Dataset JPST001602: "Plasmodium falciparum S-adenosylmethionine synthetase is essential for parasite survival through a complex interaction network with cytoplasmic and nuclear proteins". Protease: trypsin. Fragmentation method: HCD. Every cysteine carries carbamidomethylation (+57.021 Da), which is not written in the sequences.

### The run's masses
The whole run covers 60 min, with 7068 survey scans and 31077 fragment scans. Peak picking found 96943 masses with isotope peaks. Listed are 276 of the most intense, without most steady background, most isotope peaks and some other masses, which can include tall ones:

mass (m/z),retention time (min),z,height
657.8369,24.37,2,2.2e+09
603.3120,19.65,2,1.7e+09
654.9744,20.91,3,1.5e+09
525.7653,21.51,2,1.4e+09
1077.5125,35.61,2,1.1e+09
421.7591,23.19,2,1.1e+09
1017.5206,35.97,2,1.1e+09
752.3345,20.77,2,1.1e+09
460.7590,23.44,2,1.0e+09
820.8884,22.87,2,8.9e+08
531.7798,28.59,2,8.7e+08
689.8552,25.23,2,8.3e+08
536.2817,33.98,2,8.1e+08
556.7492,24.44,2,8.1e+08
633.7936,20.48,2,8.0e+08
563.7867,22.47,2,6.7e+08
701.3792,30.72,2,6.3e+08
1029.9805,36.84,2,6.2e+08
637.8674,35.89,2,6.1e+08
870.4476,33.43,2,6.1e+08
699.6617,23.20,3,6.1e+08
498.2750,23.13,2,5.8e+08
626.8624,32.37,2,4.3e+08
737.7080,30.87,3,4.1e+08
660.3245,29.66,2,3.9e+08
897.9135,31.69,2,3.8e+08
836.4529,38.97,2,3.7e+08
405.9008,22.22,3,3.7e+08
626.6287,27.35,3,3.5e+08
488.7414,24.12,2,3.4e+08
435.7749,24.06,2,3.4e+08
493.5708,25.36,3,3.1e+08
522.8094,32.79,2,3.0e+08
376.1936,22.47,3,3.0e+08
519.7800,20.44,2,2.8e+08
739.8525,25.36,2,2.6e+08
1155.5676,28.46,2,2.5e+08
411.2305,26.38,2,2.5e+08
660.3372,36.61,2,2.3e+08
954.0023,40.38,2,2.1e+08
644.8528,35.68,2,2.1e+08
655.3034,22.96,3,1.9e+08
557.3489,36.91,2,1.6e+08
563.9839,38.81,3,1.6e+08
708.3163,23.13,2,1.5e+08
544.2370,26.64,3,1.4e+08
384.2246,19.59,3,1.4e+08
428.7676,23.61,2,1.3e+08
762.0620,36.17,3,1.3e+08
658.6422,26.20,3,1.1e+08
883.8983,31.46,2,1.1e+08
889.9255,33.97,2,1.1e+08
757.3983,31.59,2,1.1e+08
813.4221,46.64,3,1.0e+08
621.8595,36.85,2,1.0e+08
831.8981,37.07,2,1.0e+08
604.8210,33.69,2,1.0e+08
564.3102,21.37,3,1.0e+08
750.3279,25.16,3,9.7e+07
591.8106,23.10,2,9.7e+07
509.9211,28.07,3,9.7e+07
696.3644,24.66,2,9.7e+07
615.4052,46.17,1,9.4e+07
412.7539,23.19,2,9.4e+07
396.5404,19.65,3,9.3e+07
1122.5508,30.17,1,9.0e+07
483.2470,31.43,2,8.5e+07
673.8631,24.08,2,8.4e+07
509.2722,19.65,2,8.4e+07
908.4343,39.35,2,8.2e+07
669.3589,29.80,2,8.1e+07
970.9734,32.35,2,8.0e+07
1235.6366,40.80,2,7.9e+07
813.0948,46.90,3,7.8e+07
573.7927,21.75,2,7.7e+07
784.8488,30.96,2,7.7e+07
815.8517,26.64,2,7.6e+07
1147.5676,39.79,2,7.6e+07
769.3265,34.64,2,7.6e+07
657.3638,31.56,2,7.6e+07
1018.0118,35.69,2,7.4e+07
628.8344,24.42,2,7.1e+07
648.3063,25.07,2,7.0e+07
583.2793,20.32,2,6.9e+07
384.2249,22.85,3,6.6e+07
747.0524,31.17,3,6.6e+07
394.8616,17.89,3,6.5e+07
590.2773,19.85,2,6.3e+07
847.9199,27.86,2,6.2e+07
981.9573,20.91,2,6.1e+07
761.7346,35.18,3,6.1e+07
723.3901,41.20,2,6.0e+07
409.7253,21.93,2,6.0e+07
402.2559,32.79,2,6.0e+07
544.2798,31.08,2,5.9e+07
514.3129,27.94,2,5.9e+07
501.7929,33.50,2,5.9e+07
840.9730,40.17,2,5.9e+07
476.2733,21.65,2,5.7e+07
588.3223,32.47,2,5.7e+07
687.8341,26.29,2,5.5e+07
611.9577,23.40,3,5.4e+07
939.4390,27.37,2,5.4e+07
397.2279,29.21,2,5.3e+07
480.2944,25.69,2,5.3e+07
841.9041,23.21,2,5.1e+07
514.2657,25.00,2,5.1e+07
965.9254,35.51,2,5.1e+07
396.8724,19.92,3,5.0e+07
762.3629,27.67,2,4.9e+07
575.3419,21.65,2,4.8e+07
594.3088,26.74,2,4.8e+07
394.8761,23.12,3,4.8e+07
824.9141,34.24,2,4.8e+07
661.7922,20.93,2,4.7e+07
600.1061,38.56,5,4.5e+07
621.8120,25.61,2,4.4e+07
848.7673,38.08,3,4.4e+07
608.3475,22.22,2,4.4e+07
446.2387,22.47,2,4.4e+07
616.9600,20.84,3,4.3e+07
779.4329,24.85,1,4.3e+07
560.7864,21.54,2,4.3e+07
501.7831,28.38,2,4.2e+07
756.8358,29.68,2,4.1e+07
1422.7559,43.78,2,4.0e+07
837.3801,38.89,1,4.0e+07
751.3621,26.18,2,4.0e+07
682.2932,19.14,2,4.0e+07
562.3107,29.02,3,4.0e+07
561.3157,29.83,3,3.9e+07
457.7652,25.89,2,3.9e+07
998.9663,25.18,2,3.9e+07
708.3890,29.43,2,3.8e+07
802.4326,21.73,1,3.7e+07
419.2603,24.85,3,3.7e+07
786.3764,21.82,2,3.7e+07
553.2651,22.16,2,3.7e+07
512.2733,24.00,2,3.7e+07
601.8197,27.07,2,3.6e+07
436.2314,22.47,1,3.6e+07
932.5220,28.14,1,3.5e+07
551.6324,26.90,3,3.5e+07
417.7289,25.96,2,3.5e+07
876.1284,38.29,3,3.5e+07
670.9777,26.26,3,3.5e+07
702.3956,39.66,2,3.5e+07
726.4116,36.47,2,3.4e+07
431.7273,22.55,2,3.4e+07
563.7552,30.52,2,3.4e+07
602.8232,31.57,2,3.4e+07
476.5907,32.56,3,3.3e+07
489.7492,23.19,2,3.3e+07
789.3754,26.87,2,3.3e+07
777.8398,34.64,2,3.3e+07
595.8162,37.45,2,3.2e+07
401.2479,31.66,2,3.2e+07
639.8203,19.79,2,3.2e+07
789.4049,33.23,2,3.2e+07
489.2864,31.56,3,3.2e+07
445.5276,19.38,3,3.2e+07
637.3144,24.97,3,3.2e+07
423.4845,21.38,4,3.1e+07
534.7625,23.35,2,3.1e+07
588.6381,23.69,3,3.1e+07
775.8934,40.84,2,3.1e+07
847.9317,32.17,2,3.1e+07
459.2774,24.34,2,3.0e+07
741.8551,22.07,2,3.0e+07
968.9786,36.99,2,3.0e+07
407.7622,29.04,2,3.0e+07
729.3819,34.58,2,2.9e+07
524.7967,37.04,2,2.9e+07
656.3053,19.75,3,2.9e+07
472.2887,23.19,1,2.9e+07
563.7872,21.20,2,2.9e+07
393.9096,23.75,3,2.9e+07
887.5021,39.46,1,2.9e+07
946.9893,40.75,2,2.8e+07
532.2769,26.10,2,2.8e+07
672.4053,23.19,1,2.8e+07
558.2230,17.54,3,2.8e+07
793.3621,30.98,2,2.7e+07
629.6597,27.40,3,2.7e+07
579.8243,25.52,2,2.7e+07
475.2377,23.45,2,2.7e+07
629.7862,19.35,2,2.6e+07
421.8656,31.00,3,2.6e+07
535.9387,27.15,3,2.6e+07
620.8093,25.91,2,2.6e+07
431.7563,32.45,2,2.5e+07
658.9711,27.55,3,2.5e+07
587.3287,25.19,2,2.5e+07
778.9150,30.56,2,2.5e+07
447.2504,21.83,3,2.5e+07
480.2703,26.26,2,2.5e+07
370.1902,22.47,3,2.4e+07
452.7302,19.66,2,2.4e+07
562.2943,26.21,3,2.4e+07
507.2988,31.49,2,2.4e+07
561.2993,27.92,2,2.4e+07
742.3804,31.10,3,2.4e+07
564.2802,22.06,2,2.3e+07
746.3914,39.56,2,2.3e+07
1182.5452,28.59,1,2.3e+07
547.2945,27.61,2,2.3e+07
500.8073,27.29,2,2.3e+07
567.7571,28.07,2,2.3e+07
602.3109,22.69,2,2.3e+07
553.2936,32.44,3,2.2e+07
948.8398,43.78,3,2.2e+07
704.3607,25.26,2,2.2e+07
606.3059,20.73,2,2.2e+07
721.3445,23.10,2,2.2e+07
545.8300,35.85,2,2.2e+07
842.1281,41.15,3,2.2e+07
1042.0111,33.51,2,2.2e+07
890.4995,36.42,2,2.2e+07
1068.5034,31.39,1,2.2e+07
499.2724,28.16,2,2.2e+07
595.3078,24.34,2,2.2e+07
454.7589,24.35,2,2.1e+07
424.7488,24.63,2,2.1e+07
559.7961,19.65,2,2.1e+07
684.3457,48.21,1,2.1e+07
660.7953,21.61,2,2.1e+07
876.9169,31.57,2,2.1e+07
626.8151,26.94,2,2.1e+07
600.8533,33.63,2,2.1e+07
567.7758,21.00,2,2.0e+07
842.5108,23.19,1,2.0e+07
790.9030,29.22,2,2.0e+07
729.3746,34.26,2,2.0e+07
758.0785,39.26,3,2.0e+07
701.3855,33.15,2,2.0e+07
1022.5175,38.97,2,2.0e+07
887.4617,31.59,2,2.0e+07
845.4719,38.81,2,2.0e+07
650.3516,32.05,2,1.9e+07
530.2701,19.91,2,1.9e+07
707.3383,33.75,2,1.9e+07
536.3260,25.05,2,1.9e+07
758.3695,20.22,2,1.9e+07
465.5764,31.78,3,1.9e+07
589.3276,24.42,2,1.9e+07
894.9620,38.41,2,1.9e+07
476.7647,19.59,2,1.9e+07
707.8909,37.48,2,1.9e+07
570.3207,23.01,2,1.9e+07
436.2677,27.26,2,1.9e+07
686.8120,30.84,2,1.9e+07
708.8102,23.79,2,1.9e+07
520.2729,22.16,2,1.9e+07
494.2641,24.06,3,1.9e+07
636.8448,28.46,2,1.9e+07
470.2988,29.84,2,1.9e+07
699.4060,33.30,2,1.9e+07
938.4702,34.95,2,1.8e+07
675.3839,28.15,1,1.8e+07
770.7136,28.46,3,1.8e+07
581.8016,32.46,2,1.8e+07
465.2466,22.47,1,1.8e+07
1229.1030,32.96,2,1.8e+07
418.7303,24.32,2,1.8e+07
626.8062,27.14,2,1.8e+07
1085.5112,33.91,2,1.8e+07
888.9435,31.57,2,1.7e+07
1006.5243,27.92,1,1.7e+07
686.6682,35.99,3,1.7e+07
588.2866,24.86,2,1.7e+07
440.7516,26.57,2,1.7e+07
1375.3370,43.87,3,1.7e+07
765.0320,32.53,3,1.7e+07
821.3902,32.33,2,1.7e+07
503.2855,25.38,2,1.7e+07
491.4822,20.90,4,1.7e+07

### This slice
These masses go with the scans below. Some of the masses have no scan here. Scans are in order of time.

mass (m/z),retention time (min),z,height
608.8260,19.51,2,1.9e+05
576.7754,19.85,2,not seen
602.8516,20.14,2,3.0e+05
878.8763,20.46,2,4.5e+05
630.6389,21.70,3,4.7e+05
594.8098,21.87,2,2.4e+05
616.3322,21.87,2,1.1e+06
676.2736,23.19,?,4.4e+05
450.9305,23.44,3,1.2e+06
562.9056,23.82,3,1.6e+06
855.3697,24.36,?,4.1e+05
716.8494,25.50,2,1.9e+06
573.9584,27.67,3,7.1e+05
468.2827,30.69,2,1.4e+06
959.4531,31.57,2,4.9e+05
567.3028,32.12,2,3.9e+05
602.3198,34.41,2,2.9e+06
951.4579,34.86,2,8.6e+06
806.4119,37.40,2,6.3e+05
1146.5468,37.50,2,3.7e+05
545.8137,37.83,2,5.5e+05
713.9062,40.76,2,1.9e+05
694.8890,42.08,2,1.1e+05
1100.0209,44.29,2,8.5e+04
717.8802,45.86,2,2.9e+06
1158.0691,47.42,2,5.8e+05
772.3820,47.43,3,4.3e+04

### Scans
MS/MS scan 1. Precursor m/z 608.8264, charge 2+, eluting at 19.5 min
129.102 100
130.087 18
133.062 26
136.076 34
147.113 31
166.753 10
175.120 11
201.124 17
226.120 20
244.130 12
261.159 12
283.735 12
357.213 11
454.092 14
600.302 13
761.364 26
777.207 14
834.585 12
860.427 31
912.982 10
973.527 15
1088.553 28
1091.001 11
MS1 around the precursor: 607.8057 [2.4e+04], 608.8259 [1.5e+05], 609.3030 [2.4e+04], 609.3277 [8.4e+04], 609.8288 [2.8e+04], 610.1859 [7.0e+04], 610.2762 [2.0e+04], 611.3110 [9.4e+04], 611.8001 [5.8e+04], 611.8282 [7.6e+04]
Fragment matches:
129.10	y(1)-H2O+
130.09	y(1)-NH3+
147.11	y(1)+
226.12	b(2)-H2O+
244.13	b(2)+
357.21	b(3)+
600.30	precursor-NH3++
761.36	y(6)+
860.43	y(7)+
973.53	y(8)+
1088.55	y(9)+
Sequence: KDIVEIENEK
Estimated confidence: 99%

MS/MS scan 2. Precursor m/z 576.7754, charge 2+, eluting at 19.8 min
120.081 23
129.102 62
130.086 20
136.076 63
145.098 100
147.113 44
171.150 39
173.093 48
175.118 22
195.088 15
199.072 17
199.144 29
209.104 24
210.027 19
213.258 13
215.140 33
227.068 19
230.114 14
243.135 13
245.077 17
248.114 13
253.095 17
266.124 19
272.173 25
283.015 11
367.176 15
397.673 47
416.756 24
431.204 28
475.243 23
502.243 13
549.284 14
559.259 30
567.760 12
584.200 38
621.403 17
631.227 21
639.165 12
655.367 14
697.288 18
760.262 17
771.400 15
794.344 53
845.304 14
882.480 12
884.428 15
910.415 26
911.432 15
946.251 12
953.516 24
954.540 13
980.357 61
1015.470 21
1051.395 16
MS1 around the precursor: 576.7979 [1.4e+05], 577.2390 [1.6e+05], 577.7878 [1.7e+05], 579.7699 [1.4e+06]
Fragment matches: none made
Sequence: no confident match

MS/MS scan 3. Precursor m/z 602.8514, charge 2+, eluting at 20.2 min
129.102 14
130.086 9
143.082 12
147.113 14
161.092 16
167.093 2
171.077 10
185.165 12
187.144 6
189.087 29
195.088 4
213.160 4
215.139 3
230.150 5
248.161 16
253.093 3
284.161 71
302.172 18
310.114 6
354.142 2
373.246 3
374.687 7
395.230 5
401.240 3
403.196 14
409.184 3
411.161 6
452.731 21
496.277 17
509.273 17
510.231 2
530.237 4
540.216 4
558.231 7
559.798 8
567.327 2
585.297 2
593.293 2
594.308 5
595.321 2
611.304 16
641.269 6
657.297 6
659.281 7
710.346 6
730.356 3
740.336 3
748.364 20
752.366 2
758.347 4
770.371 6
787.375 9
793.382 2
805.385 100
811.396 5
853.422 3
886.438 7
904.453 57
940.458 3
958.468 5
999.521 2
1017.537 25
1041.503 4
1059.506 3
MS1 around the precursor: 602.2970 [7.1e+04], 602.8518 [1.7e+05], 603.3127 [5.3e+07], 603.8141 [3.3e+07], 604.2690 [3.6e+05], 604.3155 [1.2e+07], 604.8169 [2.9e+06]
Fragment matches: none made
Sequence: not identified
Seems to contain ions of: STLVGHDTFTK, 2+, precursor 603.31. Ions: y(1)+ 147.11, b(2)+ 189.09, y(2)+ 248.16, b(3)+ 302.17, y(3)+ 395.23, b(4)+ 401.24, y(4)+ 496.28, b(6)+ 595.32, y(5)+ 611.30, b(7)+ 710.35, y(6)+ 748.36, y(7)+ 805.39, b(8)+ 811.40, y(8)+ 904.45, b(9)+ 958.47, y(9)+ 1017.54, b(10)+ 1059.51

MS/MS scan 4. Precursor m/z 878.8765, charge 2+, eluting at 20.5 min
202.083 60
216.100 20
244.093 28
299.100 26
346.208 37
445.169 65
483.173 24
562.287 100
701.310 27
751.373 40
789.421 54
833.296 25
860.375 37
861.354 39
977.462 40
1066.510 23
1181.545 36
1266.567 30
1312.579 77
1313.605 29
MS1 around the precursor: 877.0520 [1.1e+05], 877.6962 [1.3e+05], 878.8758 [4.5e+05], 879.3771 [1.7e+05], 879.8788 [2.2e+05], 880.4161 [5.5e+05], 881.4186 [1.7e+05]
Fragment matches:
202.08	b(2)+
216.10	int NE-CO
244.09	int NE
299.10	b(3)-NH3+
346.21	y(3)+
445.17	b(4)+
562.29	y(5)+
789.42	y(7)+
1066.51	y(9)+
1181.55	y(10)+
1312.58	y(11)+
Sequence: NSNEMDNYNISEAQK
Estimated confidence: 99%

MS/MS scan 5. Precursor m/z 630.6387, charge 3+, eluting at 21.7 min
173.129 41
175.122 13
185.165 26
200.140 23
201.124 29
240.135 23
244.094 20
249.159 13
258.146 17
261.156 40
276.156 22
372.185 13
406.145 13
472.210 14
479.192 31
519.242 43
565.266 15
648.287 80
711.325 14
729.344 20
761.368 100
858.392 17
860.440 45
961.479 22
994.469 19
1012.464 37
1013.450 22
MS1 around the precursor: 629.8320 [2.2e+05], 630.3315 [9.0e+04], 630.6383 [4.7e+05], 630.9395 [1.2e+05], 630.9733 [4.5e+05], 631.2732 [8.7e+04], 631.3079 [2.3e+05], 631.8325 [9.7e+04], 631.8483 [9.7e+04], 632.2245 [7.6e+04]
Fragment matches:
173.13	int TV-CO
201.12	int TV
240.14	b(2)-H2O+
244.09	int NE
258.15	b(2)+
261.16	y(2)+
372.19	y(3)-H2O+
519.24	y(4)+
565.27	b(10)++
648.29	y(5)+
711.33	b(6)-H2O+
729.34	b(6)+
761.37	y(6)+
858.39	b(7)+
860.44	y(7)+
961.48	y(8)+
1012.46	b(9)-H2O+
1013.45	b(9)-NH3+
Sequence: EKDINEEATVIEEENK
Estimated confidence: 99%

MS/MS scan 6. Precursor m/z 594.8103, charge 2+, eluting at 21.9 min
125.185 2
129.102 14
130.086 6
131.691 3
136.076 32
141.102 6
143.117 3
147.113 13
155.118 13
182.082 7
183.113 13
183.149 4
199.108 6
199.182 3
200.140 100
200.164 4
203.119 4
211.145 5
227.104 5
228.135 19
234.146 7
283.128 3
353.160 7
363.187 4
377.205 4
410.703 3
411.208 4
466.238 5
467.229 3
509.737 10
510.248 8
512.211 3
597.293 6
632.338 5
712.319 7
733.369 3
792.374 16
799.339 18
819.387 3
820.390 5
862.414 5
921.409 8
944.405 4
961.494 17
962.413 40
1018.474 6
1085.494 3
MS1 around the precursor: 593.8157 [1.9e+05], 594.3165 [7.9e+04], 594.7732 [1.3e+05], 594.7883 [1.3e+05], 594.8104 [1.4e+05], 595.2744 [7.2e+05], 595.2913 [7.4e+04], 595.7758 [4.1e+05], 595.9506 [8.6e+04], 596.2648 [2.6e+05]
Fragment matches:
129.10	y(1)-H2O+
130.09	y(1)-NH3+
147.11	y(1)+
200.14	a(2)+
228.14	b(2)+
377.21	y(3)+
733.37	y(6)+
862.41	y(7)+
961.49	y(8)+
Sequence: NIVENEITEK
Estimated confidence: 80%

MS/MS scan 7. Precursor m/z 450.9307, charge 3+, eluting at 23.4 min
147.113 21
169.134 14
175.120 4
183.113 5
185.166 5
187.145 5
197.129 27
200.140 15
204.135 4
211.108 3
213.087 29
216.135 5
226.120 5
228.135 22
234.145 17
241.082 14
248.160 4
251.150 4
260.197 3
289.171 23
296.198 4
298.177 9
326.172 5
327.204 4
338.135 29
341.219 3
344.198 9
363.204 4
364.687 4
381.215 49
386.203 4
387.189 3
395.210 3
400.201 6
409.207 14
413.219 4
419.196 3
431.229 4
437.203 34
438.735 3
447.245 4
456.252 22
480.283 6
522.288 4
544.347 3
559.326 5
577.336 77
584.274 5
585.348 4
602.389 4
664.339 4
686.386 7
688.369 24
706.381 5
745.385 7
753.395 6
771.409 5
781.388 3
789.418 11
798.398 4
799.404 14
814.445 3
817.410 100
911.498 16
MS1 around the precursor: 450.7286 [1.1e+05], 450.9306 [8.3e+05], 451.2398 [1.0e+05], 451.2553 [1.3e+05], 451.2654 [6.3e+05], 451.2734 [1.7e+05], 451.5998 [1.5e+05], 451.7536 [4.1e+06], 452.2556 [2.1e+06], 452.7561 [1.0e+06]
Fragment matches:
147.11	y(1)+
200.14	a(2)+
211.11	b(2)-NH3+
228.14	b(2)+
248.16	y(2)+
341.22	b(3)+
447.25	y(8)-H2O++
456.25	y(8)++
686.39	y(6)+
814.45	y(7)+
911.50	y(8)+
Sequence: INIVPQTSHITK
Estimated confidence: 99%

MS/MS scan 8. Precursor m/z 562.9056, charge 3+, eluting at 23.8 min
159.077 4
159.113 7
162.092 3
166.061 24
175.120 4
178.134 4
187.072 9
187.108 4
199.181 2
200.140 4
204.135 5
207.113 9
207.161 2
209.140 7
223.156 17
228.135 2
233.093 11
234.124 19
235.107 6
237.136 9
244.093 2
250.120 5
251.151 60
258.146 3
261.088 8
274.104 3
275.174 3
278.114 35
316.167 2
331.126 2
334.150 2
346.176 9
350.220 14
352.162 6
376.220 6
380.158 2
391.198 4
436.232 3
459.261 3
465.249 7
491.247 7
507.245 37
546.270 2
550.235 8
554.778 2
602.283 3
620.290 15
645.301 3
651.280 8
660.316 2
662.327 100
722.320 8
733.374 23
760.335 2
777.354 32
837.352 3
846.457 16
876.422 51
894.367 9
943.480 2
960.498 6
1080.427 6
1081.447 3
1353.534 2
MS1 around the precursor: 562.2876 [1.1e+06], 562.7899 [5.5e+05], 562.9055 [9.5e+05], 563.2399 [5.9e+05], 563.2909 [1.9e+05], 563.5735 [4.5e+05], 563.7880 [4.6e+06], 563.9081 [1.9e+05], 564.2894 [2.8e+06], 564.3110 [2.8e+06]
Fragment matches: none made
Sequence: none found
Seems to contain ions of: YNILEDTQK, 2+, precursor 562.29. Ions: y(2)+ 275.17, b(2)+ 278.11, y(3)+ 376.22, b(3)+ 391.20, y(4)+ 491.25, y(5)+ 620.29, y(6)+ 733.37, y(7)+ 846.46, y(8)+ 960.50

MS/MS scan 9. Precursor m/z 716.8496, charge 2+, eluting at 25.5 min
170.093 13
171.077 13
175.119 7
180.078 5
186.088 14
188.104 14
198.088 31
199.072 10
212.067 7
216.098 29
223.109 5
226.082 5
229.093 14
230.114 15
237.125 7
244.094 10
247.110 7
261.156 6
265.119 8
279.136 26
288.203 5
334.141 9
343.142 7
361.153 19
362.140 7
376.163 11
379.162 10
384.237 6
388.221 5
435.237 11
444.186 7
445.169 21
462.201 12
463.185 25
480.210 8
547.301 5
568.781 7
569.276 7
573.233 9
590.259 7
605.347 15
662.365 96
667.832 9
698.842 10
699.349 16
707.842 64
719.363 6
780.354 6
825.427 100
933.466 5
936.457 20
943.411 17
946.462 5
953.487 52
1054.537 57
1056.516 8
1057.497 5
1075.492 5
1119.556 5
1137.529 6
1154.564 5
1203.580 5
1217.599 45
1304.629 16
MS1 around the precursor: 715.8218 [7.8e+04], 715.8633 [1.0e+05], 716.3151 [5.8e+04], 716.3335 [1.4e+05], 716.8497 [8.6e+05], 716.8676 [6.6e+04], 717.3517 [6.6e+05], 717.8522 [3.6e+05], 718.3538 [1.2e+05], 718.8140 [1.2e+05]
Fragment matches:
188.10	a(2)+
198.09	b(2)-H2O+
199.07	b(2)-NH3+
216.10	b(2)+
230.11	int TQ
237.13	int YT-CO
247.11	int YT-H2O
265.12	int YT
279.14	y(2)+
361.15	b(3)-H2O+
362.14	b(3)-NH3+
379.16	b(3)+
384.24	int GGLR
435.24	y(3)+
462.20	b(4)-H2O+
463.19	b(4)-NH3+
480.21	b(4)+
568.78	b(10)-H2O++
569.28	b(10)-NH3++
590.26	b(5)-H2O+
605.35	y(5)+
662.37	y(6)+
707.84	precursor-H2O++
825.43	y(7)+
936.46	y(8)-NH3+
953.49	y(8)+
1054.54	y(9)+
1137.53	b(10)-NH3+
1154.56	b(10)+
1217.60	y(10)+
1304.63	y(11)+
Sequence: QSYTQYGGLRPY
Estimated confidence: 99%

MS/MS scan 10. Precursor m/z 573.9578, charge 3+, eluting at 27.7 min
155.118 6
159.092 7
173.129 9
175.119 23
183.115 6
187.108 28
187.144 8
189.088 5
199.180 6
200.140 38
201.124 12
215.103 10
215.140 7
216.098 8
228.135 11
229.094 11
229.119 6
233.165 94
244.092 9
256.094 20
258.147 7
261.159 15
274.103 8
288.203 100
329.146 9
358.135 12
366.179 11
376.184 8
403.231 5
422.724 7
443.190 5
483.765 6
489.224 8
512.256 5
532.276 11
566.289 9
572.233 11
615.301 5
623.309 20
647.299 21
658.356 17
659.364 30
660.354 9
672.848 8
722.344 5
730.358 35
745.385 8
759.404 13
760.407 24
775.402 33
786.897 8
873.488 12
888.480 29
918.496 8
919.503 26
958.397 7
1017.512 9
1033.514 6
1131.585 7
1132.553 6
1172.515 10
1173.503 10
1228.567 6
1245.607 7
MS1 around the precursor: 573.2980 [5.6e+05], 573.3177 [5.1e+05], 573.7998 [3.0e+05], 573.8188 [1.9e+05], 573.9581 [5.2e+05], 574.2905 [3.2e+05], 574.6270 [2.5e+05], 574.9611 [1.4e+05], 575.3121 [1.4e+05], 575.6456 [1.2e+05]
Fragment matches:
175.12	y(1)+
187.11	int DV-CO
201.12	int LD-CO
215.10	int DV
216.10	int NE-CO
229.09	int NN
229.12	int LD
233.17	a(2)+
244.09	int NE
261.16	b(2)+
288.20	y(2)+
329.15	int DVN
358.14	int NNE
376.18	b(3)+
403.23	y(3)+
443.19	int DVNN
532.28	y(4)+
566.29	y(9)++
623.31	y(10)++
647.30	y(5)+
672.85	y(11)++
730.36	y(12)++
775.40	y(6)+
786.90	y(13)++
888.48	y(7)+
1017.51	y(8)+
1131.59	y(9)+
1228.57	y(10)-NH3+
1245.61	y(10)+
Sequence: FLDVNNEIKDEDLR
Estimated confidence: 99%

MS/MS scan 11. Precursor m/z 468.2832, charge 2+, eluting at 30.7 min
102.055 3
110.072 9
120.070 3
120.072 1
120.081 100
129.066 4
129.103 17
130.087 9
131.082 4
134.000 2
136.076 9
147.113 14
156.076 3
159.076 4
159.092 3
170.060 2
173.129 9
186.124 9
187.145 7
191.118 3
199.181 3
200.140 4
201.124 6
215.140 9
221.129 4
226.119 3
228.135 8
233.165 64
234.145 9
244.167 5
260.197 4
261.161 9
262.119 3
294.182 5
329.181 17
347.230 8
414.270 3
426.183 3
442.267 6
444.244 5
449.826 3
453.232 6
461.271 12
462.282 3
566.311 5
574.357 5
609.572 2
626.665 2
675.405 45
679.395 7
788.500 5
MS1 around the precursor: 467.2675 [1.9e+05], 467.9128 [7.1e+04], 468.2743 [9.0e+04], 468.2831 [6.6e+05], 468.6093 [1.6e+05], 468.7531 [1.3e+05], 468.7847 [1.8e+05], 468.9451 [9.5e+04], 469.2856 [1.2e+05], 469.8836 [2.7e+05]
Fragment matches:
120.08	imm. F
129.10	y(1)-H2O+
130.09	y(1)-NH3+
147.11	y(1)+
173.13	int LS-CO
187.15	int IT-CO
200.14	int IN-CO
201.12	int LS
215.14	int IT
228.14	int IN
233.17	a(2)+
234.15	y(2)+
261.16	b(2)+
329.18	int TIN
347.23	y(3)+
442.27	int ITIN
444.24	y(4)-NH3+
461.27	y(4)+
574.36	y(5)+
675.41	y(6)+
Sequence: FITINLSK
Estimated confidence: 99%

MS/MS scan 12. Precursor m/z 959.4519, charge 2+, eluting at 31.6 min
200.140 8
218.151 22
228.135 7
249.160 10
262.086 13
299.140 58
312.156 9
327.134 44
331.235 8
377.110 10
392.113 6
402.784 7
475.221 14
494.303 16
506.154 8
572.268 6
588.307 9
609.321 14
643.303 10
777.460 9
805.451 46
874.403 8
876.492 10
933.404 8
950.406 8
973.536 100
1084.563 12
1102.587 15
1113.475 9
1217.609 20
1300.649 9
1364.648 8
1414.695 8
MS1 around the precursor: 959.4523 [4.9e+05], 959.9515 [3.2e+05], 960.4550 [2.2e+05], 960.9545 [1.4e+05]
Fragment matches:
200.14	y(2)-H2O+
218.15	y(2)+
228.14	int LN
262.09	int NM(+15.99)
299.14	a(2)+
312.16	int PVD
327.13	b(2)+
331.24	y(3)+
392.11	int M(+15.99)DE
475.22	int PVDY
494.30	y(4)+
588.31	int PVDYI
609.32	y(5)+
805.45	y(7)+
876.49	y(8)+
973.54	y(9)+
1084.56	y(10)-H2O+
1102.59	y(10)+
1113.48	b(9)+
1217.61	y(11)+
1300.65	y(12)-CH4SO+
1364.65	y(12)+
1414.70	y(13)-CH4SO+
Sequence: YYLNM(+15.99)DEPAPVDYIAK
Estimated confidence: 99%

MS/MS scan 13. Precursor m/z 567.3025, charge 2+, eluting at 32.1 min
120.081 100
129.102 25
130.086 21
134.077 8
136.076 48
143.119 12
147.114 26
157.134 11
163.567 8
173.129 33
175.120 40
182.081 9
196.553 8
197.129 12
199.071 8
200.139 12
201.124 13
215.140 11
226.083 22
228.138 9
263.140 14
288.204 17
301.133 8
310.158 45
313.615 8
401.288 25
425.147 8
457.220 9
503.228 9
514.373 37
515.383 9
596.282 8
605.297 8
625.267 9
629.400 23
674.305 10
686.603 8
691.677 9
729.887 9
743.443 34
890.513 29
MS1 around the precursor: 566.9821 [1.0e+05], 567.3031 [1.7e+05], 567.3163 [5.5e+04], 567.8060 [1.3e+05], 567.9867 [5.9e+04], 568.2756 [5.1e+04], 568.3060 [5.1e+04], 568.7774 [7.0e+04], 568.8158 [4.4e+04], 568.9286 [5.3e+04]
Fragment matches:
120.08	imm. F
175.12	y(1)+
226.08	b(2)-H2O+
288.20	y(2)+
401.29	y(3)+
514.37	y(4)+
629.40	y(5)+
743.44	y(6)+
890.51	y(7)+
Sequence: ENFNDLLIR
Estimated confidence: 99%

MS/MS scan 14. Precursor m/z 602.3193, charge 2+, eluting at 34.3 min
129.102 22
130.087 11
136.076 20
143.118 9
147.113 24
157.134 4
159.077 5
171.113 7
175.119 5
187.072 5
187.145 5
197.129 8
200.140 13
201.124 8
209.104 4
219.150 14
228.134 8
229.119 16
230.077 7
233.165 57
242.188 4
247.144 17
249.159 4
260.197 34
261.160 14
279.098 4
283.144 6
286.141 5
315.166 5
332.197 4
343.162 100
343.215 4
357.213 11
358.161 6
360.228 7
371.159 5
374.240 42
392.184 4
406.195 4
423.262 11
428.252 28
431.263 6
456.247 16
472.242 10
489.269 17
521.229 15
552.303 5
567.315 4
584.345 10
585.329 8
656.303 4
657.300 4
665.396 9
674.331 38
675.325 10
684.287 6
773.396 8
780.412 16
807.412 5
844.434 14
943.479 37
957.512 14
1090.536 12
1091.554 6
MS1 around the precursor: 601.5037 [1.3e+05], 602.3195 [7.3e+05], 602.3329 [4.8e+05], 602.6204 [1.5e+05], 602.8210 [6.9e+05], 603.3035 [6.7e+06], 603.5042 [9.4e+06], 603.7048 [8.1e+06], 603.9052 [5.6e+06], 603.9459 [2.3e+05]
Fragment matches:
129.10	y(1)-H2O+
130.09	y(1)-NH3+
136.08	imm. Y
147.11	y(1)+
233.17	a(2)+
242.19	y(2)-H2O+
260.20	y(2)+
261.16	b(2)+
358.16	int DIE
392.18	int YDI
406.20	int IEY
423.26	y(3)+
472.24	y(7)++
552.30	y(4)+
780.41	y(6)+
943.48	y(7)+
1090.54	y(8)+
Sequence: LFYDIEYIK
Estimated confidence: 99%

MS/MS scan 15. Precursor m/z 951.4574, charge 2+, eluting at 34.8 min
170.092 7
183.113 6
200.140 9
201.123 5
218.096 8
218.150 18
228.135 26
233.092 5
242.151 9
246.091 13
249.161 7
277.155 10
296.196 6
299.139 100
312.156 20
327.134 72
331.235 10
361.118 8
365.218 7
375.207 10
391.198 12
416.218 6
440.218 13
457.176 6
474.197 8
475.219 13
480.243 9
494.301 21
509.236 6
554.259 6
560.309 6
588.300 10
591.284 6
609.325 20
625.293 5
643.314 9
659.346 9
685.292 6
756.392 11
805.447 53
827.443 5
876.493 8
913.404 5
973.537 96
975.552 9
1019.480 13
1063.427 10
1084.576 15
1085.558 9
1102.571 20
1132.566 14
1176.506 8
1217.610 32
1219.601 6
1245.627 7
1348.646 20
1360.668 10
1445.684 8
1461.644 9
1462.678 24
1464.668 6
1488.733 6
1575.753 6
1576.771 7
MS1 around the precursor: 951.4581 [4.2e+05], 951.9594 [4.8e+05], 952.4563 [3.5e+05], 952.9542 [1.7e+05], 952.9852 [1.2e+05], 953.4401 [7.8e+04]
Against scan 12, the neutral mass is about 15.99 Da lighter. Recurring here: scan 12's y(3)+, y(4)+, y(5)+, y(7)+, y(8)+, y(9)+, y(10)+ and y(11)+. Shifted by that mass: that scan's y(12)+ to 1348.65.
Fragment matches:
200.14	y(2)-H2O+
201.12	y(2)-NH3+
218.10	int NM-CO
218.15	y(2)+
228.14	int LN
246.09	int NM
249.16	int YL-CO
277.16	int YL
299.14	a(2)+
312.16	int PVD
327.13	b(2)+
331.24	y(3)+
361.12	int NMD
365.22	int PAPV
391.20	int YLN
440.22	b(3)+
475.22	int PVDY
480.24	int PAPVD
494.30	y(4)+
554.26	b(4)+
588.30	int PVDYI
609.33	y(5)+
643.31	int PAPVDY
685.29	b(5)+
805.45	y(7)+
876.49	y(8)+
973.54	y(9)+
1084.58	y(10)-H2O+
1085.56	y(10)-NH3+
1102.57	y(10)+
1176.51	b(10)-H2O+
1217.61	y(11)+
1348.65	y(12)+
1445.68	y(13)-NH3+
1462.68	y(13)+
1575.75	y(14)+
Sequence: YYLNMDEPAPVDYIAK
Estimated confidence: 99%

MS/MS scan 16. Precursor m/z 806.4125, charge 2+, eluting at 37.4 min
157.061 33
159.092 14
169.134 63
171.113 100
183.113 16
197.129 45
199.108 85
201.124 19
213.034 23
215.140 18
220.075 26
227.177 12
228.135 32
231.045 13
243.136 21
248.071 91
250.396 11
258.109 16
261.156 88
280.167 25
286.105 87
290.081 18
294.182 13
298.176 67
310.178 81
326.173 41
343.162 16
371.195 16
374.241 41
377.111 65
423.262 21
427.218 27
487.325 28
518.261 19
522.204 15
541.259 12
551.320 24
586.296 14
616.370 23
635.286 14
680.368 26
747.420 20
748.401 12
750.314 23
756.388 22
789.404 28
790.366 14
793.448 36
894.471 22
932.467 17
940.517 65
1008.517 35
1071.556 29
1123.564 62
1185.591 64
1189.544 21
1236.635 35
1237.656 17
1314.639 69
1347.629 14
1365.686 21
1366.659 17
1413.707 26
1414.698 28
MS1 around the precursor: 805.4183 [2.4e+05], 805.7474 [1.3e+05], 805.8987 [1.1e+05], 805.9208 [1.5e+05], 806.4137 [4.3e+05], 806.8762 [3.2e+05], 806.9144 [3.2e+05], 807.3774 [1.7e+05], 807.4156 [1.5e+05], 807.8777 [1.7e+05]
Fragment matches:
171.11	a(2)+
199.11	b(2)+
280.17	b(3)-H2O+
298.18	b(3)+
310.18	y(2)+
326.17	int PVE
343.16	int VEN
371.20	int LEQ
423.26	y(3)+
427.22	b(4)+
518.26	int FLEQ
522.20	int ENMF
541.26	b(5)+
551.32	y(4)+
680.37	y(5)+
793.45	y(6)+
932.47	b(8)+
940.52	y(7)+
1071.56	y(8)+
1185.59	y(9)+
1189.54	b(10)+
1314.64	y(10)+
1413.71	y(11)+
1414.70	y(11)+ iso1
Sequence: TPVENMFLEQIYK
Estimated confidence: 99%
Further peaks fit a co-eluting peptide: SCEIDNFMEIINK, 2+, precursor 806.88. Ions: b(2)+ 248.07, y(2)+ 261.16, y(3)+ 374.24, b(3)+ 377.11, y(4)+ 487.33, y(5)+ 616.37, y(7)+ 894.47, y(8)+ 1008.52, y(10)+ 1236.64

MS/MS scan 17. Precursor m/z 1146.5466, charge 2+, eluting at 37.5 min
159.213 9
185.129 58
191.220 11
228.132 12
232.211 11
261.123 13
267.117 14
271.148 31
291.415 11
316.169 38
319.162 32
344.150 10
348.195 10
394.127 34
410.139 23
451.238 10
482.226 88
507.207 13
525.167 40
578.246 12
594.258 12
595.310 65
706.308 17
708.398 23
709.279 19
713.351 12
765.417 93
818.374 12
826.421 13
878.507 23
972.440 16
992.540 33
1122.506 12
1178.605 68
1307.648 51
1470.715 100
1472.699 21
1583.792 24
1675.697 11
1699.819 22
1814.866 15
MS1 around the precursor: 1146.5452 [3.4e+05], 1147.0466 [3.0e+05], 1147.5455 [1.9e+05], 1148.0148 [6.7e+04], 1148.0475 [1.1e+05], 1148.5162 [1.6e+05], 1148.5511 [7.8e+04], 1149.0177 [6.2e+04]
Fragment matches:
185.13	b(2)+
316.17	b(3)+
319.16	y(3)+
394.13	int YDD
410.14	int MYD
482.23	y(4)+
507.21	int YDDI
525.17	int MYDD
594.26	b(5)+
595.31	y(5)+
708.40	y(6)+
709.28	b(6)+
765.42	y(7)+
878.51	y(8)+
992.54	y(9)+
1178.61	y(11)+
1307.65	y(12)+
1470.72	y(13)+
1583.79	y(14)+
Sequence: ALMYDDIYEGENIGLIYGDK
Estimated confidence: 99%

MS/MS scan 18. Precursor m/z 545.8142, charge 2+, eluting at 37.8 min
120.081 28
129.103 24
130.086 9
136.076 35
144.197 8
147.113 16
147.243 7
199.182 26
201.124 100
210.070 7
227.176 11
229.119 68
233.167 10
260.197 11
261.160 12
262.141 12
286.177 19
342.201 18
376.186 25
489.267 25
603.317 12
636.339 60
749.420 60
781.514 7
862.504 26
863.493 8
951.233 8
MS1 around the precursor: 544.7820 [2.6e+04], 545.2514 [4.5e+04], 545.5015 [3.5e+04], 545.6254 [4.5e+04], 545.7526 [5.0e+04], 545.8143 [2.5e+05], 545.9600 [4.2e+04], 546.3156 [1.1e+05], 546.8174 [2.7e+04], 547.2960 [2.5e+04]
Fragment matches:
120.08	imm. F
129.10	y(1)-H2O+
130.09	y(1)-NH3+
147.11	y(1)+
199.18	int LI-CO
201.12	a(2)+
227.18	int LI
229.12	b(2)+
233.17	int IF-CO
261.16	int IF
262.14	y(2)+
342.20	b(3)+
376.19	y(3)+
489.27	y(4)+
636.34	y(5)+
749.42	y(6)+
862.50	y(7)+
Sequence: DLIIFLNDK
Estimated confidence: 99%

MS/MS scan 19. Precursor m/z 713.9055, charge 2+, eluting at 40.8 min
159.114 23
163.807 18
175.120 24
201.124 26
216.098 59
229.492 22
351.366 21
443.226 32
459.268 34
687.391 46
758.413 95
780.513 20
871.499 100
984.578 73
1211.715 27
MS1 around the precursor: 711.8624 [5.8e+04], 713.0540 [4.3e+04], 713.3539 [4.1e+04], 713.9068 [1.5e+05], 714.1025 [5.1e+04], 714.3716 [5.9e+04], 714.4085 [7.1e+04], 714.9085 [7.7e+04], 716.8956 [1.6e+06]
Fragment matches:
175.12	y(1)+
216.10	b(2)+
443.23	b(4)+
459.27	y(4)+
687.39	y(6)+
758.41	y(7)+
871.50	y(8)+
984.58	y(9)+
1211.72	y(11)+
Sequence: NTNLLLALDNLGR
Estimated confidence: 99%

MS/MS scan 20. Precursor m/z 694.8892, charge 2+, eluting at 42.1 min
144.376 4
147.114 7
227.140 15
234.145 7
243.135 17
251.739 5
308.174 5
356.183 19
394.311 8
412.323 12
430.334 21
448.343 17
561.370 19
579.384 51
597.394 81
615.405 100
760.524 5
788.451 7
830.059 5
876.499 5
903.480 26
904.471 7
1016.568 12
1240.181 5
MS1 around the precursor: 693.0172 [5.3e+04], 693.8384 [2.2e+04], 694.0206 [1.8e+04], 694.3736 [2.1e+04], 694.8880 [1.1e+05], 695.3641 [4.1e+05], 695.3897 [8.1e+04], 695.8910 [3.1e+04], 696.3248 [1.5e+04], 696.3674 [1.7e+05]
Fragment matches: none made
Sequence: no peptide assigned

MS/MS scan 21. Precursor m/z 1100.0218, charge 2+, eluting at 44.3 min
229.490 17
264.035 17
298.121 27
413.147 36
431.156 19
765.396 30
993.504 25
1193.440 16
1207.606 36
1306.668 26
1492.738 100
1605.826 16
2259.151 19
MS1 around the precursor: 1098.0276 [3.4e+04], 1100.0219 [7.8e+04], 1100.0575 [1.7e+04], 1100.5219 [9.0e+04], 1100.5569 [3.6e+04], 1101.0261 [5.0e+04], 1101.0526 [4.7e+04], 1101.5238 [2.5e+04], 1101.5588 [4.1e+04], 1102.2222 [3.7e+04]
Fragment matches:
298.12	b(2)-H2O+
413.15	b(3)-H2O+
431.16	b(3)+
765.40	y(6)+
993.50	y(8)+
1207.61	y(10)+
1306.67	y(11)+
1492.74	y(13)+
1605.83	y(14)+
Sequence: EWDYIGEVDVIDNLESFR
Estimated confidence: 90%

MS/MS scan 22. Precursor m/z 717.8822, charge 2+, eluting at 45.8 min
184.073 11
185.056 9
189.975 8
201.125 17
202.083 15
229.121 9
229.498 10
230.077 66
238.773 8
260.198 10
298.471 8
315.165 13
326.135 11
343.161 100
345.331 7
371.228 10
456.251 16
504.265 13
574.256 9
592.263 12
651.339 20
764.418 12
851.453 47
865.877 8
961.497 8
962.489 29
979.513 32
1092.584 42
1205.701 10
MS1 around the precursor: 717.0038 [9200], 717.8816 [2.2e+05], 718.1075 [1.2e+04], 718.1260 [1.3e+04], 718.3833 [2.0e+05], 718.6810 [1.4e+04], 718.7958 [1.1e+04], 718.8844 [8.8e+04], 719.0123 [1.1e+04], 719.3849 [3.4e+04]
Fragment matches:
201.13	int SL
202.08	a(2)+
229.12	int DL
230.08	b(2)+
260.20	y(2)+
315.17	a(3)+
326.14	b(3)-NH3+
343.16	b(3)+
371.23	y(3)-H2O+
456.25	b(4)+
504.27	y(4)+
651.34	y(5)+
764.42	y(6)+
851.45	y(7)+
961.50	y(8)-H2O+
962.49	y(8)-NH3+
979.51	y(8)+
1092.58	y(9)+
1205.70	y(10)+
Sequence: NDLLQSLFDEIK
Estimated confidence: 99%

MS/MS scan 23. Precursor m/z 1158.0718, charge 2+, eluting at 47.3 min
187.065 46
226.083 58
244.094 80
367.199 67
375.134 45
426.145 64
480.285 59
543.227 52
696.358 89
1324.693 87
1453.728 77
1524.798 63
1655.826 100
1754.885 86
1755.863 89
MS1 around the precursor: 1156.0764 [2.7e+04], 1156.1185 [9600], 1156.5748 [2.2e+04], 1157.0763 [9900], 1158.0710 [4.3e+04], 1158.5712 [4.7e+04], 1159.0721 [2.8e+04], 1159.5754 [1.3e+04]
Fragment matches:
226.08	b(2)-H2O+
244.09	b(2)+
367.20	y(3)+
375.13	b(3)+
480.29	y(4)+
543.23	b(5)-H2O+
696.36	y(6)+
1324.69	y(12)+
1453.73	y(13)+
1524.80	y(14)+
1655.83	y(15)+
1754.89	y(16)+
Sequence: ENMSVVMAESSIDLLSELGYK
Estimated confidence: 90%

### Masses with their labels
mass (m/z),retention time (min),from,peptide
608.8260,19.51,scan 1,KDIVEIENEK
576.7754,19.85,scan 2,unlabelled
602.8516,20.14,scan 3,unlabelled
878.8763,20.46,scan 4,NSNEMDNYNISEAQK
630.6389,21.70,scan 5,EKDINEEATVIEEENK
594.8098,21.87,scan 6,NIVENEITEK (uncertain)
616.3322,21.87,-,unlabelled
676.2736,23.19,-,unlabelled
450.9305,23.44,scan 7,INIVPQTSHITK
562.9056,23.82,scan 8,unlabelled
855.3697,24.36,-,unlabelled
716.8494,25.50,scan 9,QSYTQYGGLRPY
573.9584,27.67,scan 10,FLDVNNEIKDEDLR
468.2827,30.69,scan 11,FITINLSK
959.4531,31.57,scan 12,YYLNM(+15.99)DEPAPVDYIAK
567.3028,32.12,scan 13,ENFNDLLIR
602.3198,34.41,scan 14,LFYDIEYIK
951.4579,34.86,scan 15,YYLNMDEPAPVDYIAK
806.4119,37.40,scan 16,TPVENMFLEQIYK
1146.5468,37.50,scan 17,ALMYDDIYEGENIGLIYGDK
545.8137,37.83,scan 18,DLIIFLNDK
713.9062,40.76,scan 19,NTNLLLALDNLGR
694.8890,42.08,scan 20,unlabelled
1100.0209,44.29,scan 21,EWDYIGEVDVIDNLESFR
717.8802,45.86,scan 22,NDLLQSLFDEIK
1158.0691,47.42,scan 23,ENMSVVMAESSIDLLSELGYK
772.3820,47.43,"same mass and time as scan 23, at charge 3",ENMSVVMAESSIDLLSELGYK